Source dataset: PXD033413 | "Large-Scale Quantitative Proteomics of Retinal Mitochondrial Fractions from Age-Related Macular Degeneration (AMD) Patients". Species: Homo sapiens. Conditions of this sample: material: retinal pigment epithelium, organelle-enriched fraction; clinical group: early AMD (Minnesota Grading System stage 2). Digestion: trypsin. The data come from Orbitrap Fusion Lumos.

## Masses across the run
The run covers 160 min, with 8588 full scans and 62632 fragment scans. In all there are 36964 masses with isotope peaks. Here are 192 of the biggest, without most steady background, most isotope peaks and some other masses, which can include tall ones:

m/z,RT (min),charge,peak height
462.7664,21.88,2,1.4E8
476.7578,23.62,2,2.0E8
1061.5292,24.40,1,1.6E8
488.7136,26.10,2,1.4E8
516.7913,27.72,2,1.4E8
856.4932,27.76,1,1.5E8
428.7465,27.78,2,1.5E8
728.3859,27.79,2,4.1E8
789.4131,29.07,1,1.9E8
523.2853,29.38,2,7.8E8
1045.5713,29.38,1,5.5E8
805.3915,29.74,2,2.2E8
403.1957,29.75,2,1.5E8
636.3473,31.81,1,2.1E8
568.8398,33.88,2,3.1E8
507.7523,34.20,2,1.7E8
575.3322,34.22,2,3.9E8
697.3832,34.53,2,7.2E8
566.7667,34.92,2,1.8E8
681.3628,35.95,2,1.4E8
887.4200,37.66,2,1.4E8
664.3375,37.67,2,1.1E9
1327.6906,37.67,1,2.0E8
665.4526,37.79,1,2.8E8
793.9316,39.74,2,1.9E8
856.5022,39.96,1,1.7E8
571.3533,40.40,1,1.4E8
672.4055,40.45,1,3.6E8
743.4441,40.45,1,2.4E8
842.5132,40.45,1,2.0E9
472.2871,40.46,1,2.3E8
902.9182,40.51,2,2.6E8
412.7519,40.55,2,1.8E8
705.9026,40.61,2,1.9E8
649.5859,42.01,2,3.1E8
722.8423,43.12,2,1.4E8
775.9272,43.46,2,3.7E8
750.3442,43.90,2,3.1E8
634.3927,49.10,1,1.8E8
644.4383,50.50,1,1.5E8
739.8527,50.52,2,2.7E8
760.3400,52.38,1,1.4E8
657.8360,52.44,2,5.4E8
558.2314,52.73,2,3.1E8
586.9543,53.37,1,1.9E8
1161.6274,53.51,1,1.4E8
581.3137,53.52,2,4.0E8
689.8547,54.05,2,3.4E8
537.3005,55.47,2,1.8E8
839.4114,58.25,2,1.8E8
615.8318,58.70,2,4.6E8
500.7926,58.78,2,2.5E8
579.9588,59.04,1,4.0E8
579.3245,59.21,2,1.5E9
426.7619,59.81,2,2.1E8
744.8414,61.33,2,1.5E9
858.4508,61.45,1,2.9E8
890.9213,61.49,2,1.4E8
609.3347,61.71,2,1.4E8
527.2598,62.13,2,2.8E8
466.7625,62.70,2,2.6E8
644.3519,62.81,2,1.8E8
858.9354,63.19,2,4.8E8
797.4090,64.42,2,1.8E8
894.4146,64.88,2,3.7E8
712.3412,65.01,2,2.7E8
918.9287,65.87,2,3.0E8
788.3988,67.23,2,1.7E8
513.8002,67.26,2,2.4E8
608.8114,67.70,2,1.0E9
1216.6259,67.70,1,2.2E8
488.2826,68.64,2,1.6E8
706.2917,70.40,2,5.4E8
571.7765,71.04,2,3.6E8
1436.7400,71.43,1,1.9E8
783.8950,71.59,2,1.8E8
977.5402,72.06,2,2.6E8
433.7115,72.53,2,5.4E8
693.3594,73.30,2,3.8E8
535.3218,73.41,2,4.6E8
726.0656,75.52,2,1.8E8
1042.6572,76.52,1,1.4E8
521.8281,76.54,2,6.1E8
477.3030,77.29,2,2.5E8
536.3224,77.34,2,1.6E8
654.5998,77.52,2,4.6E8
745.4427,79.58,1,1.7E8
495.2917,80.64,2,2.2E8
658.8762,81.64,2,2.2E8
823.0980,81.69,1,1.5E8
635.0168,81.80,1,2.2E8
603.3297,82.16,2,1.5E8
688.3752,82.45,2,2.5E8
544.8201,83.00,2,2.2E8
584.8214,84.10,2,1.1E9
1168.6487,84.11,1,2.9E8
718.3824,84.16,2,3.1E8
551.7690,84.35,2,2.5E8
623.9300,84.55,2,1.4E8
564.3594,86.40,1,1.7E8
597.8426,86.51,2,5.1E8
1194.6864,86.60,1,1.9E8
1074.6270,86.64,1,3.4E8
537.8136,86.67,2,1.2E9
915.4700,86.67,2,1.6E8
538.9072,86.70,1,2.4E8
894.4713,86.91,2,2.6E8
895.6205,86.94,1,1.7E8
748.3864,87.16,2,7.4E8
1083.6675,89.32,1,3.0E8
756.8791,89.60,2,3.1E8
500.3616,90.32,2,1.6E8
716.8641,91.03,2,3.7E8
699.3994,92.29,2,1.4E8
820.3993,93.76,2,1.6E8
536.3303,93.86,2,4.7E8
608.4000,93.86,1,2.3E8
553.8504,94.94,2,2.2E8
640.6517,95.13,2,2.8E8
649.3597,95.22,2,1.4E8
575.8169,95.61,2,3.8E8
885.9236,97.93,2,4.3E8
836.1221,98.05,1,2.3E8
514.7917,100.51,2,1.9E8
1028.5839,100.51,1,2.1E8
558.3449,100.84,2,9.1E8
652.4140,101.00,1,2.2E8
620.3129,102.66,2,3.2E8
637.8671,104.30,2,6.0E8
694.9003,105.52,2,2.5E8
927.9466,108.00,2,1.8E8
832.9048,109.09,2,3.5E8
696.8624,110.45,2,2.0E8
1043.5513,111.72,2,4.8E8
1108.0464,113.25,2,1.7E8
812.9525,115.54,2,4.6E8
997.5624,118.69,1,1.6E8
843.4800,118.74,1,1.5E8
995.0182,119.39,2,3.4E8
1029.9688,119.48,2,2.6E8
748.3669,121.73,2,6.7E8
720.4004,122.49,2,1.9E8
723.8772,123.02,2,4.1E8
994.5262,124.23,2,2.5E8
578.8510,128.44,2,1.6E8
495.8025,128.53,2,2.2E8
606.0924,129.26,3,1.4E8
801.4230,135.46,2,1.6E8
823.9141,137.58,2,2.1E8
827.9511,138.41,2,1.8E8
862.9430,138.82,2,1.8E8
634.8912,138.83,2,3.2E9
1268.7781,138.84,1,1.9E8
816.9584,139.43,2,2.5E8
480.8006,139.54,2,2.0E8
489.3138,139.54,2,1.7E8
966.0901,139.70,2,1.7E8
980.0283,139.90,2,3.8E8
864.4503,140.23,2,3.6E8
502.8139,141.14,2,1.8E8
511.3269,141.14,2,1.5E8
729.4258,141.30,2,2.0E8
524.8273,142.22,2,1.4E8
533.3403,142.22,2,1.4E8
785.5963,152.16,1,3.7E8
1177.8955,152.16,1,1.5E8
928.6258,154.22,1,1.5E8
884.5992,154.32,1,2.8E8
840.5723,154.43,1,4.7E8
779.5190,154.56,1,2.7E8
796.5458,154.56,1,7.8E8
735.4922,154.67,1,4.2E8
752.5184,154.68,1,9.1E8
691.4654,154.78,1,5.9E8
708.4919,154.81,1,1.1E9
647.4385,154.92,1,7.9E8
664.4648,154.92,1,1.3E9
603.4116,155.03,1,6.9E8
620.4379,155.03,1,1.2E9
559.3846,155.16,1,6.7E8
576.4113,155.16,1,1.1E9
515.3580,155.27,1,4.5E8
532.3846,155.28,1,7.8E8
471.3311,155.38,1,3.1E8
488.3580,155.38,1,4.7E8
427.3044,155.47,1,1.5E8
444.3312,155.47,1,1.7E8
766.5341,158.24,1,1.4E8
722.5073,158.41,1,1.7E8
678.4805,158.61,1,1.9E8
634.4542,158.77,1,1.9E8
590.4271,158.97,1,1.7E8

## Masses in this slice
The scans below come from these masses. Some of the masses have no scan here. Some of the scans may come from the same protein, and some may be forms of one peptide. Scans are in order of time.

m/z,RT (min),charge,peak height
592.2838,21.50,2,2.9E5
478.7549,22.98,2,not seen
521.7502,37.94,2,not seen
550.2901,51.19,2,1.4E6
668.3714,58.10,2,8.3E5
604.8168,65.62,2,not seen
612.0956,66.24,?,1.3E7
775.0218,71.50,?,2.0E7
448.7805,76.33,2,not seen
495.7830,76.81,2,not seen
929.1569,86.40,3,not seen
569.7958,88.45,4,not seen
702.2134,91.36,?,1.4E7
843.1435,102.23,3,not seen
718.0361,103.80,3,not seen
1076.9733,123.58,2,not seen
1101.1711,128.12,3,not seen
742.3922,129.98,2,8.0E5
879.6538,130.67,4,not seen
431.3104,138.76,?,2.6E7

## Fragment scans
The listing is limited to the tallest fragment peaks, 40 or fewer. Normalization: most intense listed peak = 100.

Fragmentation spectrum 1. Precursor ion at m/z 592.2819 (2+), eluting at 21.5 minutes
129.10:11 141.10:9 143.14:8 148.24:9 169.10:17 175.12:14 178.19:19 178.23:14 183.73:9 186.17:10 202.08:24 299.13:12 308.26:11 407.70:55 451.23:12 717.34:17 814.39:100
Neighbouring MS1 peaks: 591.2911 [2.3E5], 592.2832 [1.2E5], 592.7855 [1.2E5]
Proposed sequence: SNPAPPESQEK (85%)
Source protein: Cytochrome c oxidase copper chaperone (COX17, Q14061)
Peak labels: y1-H2O 129.10 | internal PA-CO 141.10 | internal PA 169.10 | b2 202.08 | b3 299.13 | y7++ 407.70 | y6 717.34 | y7 814.39

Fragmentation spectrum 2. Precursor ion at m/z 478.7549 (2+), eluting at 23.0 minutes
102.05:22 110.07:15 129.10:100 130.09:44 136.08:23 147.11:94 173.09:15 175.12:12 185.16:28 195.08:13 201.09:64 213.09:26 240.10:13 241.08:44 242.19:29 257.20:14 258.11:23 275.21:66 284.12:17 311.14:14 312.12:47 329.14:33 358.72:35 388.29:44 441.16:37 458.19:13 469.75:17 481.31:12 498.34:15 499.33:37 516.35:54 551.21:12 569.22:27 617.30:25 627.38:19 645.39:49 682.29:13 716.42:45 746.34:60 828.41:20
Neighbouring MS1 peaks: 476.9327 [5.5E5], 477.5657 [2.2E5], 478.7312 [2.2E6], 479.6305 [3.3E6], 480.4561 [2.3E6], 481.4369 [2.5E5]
Proposed sequence: [Gln->pyro-Glu]-QEAEQLKK (99%)
Source protein: Guanine nucleotide-binding protein G(I)/G(S)/G(T) subunit beta-3 (GNB3, P16520)
Peak labels: immonium E 102.05 | y1-H2O 129.10 | y1-NH3 130.09 | y1 147.11 | internal EA-CO 173.09 | internal EA 201.09 | a2 213.09 | internal EQ-H2O 240.10 | b2 241.08 | internal LK 242.19 | y2-H2O 257.20 | internal EQ 258.11 | y2 275.21 | a3 284.12 | internal AEQ-H2O 311.14 | b3 312.12 | internal AEQ 329.14 | y6++ 358.72 | y3 388.29 | b4 441.16 | precursor-H2O++ 469.75 | y4-H2O 498.34 | y4-NH3 499.33 | y4 516.35 | b5-H2O 551.21 | b5 569.22 | y5-H2O 627.38 | y5 645.39 | b6 682.29 | y6 716.42

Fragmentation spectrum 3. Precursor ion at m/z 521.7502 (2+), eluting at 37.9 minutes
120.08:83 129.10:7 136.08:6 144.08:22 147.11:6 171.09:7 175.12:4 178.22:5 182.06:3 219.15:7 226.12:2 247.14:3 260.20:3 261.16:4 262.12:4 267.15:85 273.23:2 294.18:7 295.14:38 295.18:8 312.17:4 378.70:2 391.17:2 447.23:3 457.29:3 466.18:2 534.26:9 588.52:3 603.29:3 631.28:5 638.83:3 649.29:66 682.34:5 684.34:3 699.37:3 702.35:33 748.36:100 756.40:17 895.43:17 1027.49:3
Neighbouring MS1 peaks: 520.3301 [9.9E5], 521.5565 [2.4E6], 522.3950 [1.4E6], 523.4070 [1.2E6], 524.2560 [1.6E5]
Proposed sequence: FFVS[Formyl]SSQGR (90%)
Source protein: Basigin (BSG, P35613)
Peak labels: immonium F 120.08 | y1 175.12 | internal FV-CO 219.15 | internal FV 247.14 | a2 267.15 | b2 295.14 | y4 447.23 | y5 534.26 | y6-H2O 631.28 | y6 649.29 | y7 748.36 | y8 895.43

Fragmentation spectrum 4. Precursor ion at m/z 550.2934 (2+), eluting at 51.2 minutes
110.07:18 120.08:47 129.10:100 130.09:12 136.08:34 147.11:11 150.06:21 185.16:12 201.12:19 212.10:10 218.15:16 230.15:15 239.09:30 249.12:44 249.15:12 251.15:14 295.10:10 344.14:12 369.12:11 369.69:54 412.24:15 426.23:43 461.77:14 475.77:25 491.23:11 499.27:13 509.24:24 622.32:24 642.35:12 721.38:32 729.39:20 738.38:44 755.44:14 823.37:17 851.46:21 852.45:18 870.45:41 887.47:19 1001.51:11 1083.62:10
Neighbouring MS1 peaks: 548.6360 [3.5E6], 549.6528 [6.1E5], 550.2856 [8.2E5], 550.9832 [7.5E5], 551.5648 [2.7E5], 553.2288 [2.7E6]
Proposed sequence: not identified

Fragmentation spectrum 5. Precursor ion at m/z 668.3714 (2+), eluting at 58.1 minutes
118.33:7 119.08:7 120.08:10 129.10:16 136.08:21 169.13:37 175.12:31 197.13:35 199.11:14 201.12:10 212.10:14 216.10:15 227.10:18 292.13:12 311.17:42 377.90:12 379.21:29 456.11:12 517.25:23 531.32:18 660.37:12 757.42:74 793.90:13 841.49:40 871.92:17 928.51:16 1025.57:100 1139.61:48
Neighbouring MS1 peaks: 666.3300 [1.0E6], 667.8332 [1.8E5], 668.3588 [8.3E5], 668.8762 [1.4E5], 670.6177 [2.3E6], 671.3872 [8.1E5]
Proposed sequence: PVNPSPLSQLQR (90%)
Source protein: Acyl-coenzyme A thioesterase 8 (ACOT8, O14734)
Peak labels: a2 169.13 | y1 175.12 | b2 197.13 | internal LS 201.12 | internal NP 212.10 | internal SQ 216.10 | b3 311.17 | y7 841.49 | y8 928.51 | y9 1025.57 | y10 1139.61

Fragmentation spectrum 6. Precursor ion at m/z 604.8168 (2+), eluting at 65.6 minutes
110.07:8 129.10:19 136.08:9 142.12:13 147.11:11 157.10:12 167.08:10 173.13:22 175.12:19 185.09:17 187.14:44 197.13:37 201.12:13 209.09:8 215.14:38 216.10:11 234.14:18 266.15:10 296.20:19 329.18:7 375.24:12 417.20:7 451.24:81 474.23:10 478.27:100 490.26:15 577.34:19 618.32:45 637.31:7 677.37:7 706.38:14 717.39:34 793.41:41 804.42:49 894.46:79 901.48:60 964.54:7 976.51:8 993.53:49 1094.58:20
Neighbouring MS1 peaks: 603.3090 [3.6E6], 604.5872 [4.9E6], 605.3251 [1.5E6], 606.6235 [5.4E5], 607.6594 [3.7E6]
Proposed sequence: [Gln->pyro-Glu]-QPVPSVQDTVR (99%)
Source protein: Palmitoyl thioesterase CPT1C (CPT1C, Q8TCG5)
Peak labels: y1 175.12 | b2 209.09 | y3 375.24 | y8++ 451.24 | b5-H2O 474.23 | y4 490.26 | y5 618.32 | y6 717.39 | y7 804.42 | y8 901.48
Likely co-fragmented peptide: ITVTSEVPFSK/2 at m/z 604.33, with y1 147.11 | b2 215.14 | y2 234.14 | y4 478.27 | y5 577.34 | y6 706.38 | y7 793.41 | y8 894.46 | y9 993.53 | y10 1094.58

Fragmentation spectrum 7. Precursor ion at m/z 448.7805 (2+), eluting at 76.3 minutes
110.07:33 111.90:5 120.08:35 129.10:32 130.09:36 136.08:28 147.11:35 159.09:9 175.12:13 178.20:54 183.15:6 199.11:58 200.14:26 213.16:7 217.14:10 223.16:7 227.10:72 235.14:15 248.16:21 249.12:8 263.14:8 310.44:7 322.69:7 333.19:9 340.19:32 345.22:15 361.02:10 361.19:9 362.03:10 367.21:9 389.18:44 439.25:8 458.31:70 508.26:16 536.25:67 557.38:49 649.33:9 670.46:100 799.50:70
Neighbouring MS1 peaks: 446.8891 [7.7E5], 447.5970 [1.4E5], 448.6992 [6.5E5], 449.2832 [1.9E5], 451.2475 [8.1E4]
Proposed sequence: PELVLLGR (99%)
Source protein: Selenoprotein M (SELENOM, Q8WWX9)
Peak labels: y1 175.12 | a2 199.11 | internal LV 213.16 | b2 227.10 | b3 340.19 | y3 345.22 | b4 439.25 | y4 458.31 | y5 557.38 | y6 670.46 | y7 799.50

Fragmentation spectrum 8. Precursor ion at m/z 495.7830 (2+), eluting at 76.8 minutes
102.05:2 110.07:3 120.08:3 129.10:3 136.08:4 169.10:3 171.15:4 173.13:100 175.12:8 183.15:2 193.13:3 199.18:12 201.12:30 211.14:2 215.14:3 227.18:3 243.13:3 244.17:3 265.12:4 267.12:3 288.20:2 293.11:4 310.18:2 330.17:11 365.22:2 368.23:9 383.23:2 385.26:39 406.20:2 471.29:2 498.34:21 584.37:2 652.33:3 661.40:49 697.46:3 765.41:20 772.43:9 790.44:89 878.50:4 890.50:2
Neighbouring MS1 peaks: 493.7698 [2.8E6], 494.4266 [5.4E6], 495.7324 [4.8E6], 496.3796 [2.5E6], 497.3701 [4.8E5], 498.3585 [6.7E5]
Proposed sequence: SLEYLPLR (99%)
Source protein: Dephospho-CoA kinase domain-containing protein (DCAKD, Q8WVC6)
Peak labels: immonium E 102.05 | immonium Y 136.08 | a2 173.13 | y1 175.12 | internal LP-CO 183.15 | b2 201.12 | internal LP 211.14 | internal LE-CO 215.14 | internal LE 243.13 | internal EY-CO 265.12 | y2 288.20 | internal EY 293.11 | b3 330.17 | y3-NH3 368.23 | y3 385.26 | internal LEY 406.20 | y4 498.34 | y5 661.40 | y6-H2O 772.43 | y6 790.44

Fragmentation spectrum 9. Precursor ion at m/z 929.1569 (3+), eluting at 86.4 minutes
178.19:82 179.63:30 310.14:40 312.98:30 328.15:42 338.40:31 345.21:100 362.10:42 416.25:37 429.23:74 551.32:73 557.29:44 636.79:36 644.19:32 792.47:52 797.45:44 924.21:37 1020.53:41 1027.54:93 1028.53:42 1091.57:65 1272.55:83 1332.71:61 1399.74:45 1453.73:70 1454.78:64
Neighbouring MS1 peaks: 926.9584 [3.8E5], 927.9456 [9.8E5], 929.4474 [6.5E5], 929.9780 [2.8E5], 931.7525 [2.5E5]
Proposed sequence: AAVPPGTVVPTEAAAPTEVTEGPGVAAPTK (60%)
Source protein: Armadillo repeat-containing X-linked protein 2 (ARMCX2, Q7L311), if the peptide is right
Peak labels: internal PTE-H2O 310.14 | internal PTE 328.15 | y3 345.21 | y4 416.25 | internal PPGTVV 551.32 | b9 792.47 | y9 797.45 | y11 1027.54 | b15 1332.71 | y15 1453.73

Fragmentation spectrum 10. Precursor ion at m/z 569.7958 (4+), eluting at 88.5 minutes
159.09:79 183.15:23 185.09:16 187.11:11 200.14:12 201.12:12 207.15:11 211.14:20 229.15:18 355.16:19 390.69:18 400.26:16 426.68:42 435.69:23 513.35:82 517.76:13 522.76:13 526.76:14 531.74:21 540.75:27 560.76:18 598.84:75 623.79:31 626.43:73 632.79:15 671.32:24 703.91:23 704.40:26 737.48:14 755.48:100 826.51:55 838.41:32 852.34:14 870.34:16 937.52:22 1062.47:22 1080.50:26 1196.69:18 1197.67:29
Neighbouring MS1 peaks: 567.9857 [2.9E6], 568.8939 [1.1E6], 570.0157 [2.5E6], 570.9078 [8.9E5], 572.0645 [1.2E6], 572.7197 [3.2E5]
Proposed sequence: EGTKDSHDPLPSWAELLRPK (90%)
Source protein: Pre-B-cell leukemia transcription factor-interacting protein 1 (PBXIP1, Q96AQ6)
Peak labels: immonium W 159.09 | internal PL-CO 183.15 | internal PS 185.09 | internal PL 211.14 | y3 400.26 | b8-H2O++ 426.68 | b8++ 435.69 | y4 513.35 | b10-H2O++ 531.74 | b10++ 540.75 | y10++ 598.84 | b12-H2O++ 623.79 | y5 626.43 | b12++ 632.79 | y12++ 703.91 | y6-H2O 737.48 | y6 755.48 | y7 826.51 | b8-H2O 852.34 | b8 870.34 | b10-H2O 1062.47 | b10 1080.50 | y10 1196.69

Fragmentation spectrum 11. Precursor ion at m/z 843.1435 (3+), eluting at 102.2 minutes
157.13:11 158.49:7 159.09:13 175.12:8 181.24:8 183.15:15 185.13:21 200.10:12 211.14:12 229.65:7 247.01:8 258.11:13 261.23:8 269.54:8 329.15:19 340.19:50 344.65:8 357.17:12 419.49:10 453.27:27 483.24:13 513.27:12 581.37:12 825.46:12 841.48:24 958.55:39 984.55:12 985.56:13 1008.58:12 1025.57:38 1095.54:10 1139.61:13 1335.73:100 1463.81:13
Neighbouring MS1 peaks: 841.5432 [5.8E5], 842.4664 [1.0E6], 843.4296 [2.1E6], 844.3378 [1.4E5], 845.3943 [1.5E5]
Compared with scan 5, the neutral mass is about 1191.68 Da heavier. Shared peaks include that scan's y1, y7, y9 and y10.
Proposed sequence: IAAQEVPIEIKPVNPSPLSQLQR (90%)
Source protein: Acyl-coenzyme A thioesterase 8 (ACOT8, O14734)
Peak labels: a2 157.13 | y1 175.12 | internal PI-CO 183.15 | b2 185.13 | internal AQ 200.10 | internal PI 211.14 | internal QE 258.11 | internal AQE 329.15 | internal PIE 340.19 | internal QEV 357.17 | internal PIEI 453.27 | b5 513.27 | y7 841.48 | y17++ 958.55 | y9 1025.57 | y10 1139.61 | y12 1335.73 | y13 1463.81

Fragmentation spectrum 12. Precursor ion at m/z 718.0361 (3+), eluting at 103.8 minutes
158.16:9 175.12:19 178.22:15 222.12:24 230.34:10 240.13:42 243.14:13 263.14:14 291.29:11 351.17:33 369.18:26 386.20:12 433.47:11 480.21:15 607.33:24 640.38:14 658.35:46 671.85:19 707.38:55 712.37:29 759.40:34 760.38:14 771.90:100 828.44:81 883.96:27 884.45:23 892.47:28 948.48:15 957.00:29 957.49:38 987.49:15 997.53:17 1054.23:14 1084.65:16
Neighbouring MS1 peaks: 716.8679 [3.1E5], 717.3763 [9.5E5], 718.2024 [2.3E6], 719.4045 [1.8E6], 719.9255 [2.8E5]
Proposed sequence: [Gln->pyro-Glu]-QKEQLEAEAQALRQELER (90%)
Source protein: Pre-B-cell leukemia transcription factor-interacting protein 1 (PBXIP1, Q96AQ6)
Peak labels: y1 175.12 | b2-H2O 222.12 | b2 240.13 | internal LE 243.14 | b3-H2O 351.17 | b3 369.18 | internal KEQ 386.20 | b4-NH3 480.21 | y10++ 607.33 | y11++ 671.85 | y12++ 707.38 | precursor-NH3+++ 712.37 | y13++ 771.90 | y14++ 828.44 | y15-NH3++ 883.96 | y15++ 892.47 | y16-NH3++ 948.48 | y16++ 957.00 | y8-NH3 997.53

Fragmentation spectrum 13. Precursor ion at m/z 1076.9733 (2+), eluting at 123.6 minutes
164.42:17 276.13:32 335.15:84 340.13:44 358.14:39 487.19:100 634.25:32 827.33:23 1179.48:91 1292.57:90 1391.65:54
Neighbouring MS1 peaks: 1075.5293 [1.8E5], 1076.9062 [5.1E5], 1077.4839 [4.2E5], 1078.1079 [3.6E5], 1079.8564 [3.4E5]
Proposed sequence: C[Pyro-carbamidomethyl]TLEFQVITGGHYDVDC[Carbamidomethyl]R (40%)
Source protein: Transmembrane emp24 domain-containing protein 7 (TMED7, Q9Y3B3) (or a close relative), if the peptide is right
Peak labels: internal FQ 276.13 | y2 335.15 | b3-H2O 340.13 | b3 358.14 | b4 487.19 | b5 634.25 | y6 827.33 | y10 1179.48 | y11 1292.57 | y12 1391.65

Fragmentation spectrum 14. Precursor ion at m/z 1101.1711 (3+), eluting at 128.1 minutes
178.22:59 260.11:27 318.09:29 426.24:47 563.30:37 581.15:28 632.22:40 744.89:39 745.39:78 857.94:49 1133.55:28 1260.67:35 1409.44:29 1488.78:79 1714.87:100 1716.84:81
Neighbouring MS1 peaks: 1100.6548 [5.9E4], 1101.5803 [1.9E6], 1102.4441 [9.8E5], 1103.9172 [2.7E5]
Proposed sequence: SDDQWGEYSC[Carbamidomethyl]VFLPEPMGTANIQLHGPPR (90%)
Source protein: Basigin (BSG, P35613)
Peak labels: internal C[Carbamidomethyl]V 260.11 | b3 318.09 | y4 426.24 | y5 563.30 | b5 632.22 | y14++ 744.89 | y16++ 857.94 | y12 1260.67 | y14 1488.78 | y16 1714.87

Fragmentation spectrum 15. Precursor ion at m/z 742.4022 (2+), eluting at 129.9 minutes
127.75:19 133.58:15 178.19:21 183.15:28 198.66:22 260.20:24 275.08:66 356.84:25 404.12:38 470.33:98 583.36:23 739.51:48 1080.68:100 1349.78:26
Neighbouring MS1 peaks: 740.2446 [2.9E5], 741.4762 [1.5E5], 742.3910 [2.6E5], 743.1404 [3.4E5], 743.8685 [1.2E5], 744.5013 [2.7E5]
Proposed sequence: NC[Carbamidomethyl]EPMIGLVPILK (90%)
Source protein: Small ribosomal subunit protein uS7m (MRPS7, Q9Y2R9)
Peak labels: y2 260.20 | b2 275.08 | b3 404.12 | y4 470.33 | y7 739.51 | y10 1080.68

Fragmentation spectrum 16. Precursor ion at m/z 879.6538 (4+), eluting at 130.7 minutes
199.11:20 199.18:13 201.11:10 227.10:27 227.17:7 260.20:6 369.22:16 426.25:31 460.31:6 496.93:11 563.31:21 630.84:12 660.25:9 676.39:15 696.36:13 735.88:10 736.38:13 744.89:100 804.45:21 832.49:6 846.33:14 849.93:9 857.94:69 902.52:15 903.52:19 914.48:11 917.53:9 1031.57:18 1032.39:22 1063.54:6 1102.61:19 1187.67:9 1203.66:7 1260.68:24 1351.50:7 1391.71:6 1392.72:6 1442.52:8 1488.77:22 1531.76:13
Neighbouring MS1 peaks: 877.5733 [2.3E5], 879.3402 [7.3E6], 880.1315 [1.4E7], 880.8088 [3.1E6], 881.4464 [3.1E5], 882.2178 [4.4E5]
Compared with scan 14, the neutral mass is about 214.09 Da heavier. The peaks in common include that scan's y4, y5, y12, y14, y14++ and y16++. Moved by the same mass: scan 14's b5 to 846.33 (b7 here).
Proposed sequence: VDSDDQWGEYSC[Carbamidomethyl]VFLPEPMGTANIQLHGPPR (99%)
Source protein: Basigin (BSG, P35613)
Peak labels: internal PE-CO 199.11 | internal PE 227.10 | y3 369.22 | y4 426.25 | y14+++ 496.93 | y5 563.31 | y12++ 630.84 | b6 660.25 | y6 676.39 | y13++ 696.36 | y14-H2O++ 735.88 | y14-NH3++ 736.38 | y14++ 744.89 | y7 804.45 | b7 846.33 | y16++ 857.94 | y17++ 914.48 | y8 917.53 | y9 1031.57 | b9 1032.39 | y10 1102.61 | y11 1203.66 | y12 1260.68 | y13 1391.71 | y13 iso1 1392.72 | b12 1442.52 | y14 1488.77

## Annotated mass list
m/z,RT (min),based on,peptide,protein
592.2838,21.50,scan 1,SNPAPPESQEK,COX17
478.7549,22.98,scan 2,[Gln->pyro-Glu]-QEAEQLKK,GNB3
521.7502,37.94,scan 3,FFVS[Formyl]SSQGR,BSG
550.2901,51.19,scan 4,unassigned,-
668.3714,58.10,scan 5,PVNPSPLSQLQR,ACOT8
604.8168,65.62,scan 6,[Gln->pyro-Glu]-QPVPSVQDTVR,CPT1C
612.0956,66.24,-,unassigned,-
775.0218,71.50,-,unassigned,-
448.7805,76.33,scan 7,PELVLLGR,SELENOM
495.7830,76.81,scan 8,SLEYLPLR,DCAKD
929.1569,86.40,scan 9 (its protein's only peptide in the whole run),AAVPPGTVVPTEAAAPTEVTEGPGVAAPTK (uncertain),"ARMCX2, if the peptide is right (rests on one peptide)"
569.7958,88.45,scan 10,EGTKDSHDPLPSWAELLRPK,PBXIP1
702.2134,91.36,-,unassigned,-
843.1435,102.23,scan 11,IAAQEVPIEIKPVNPSPLSQLQR,ACOT8
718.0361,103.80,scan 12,[Gln->pyro-Glu]-QKEQLEAEAQALRQELER,PBXIP1
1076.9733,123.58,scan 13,C[Pyro-carbamidomethyl]TLEFQVITGGHYDVDC[Carbamidomethyl]R (only a guess),"TMED7 (or a close relative), if the peptide is right"
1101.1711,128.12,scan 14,SDDQWGEYSC[Carbamidomethyl]VFLPEPMGTANIQLHGPPR,BSG
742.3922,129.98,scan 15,NC[Carbamidomethyl]EPMIGLVPILK,MRPS7
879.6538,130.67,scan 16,VDSDDQWGEYSC[Carbamidomethyl]VFLPEPMGTANIQLHGPPR,BSG
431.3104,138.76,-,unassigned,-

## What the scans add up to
- Scans 3, 14 and 16: 3 peptides of Basigin (BSG, P35613). These scans cover residues 192-222 and 274-282 of its 385 residues.
- Scans 5 and 11: 2 peptides of Acyl-coenzyme A thioesterase 8 (ACOT8, O14734). These scans cover residues 178-200 of its 319 residues.
- Scans 10 and 12: 2 peptides of Pre-B-cell leukemia transcription factor-interacting protein 1 (PBXIP1, Q96AQ6). These scans cover residues 383-400 and 562-581 of its 731 residues.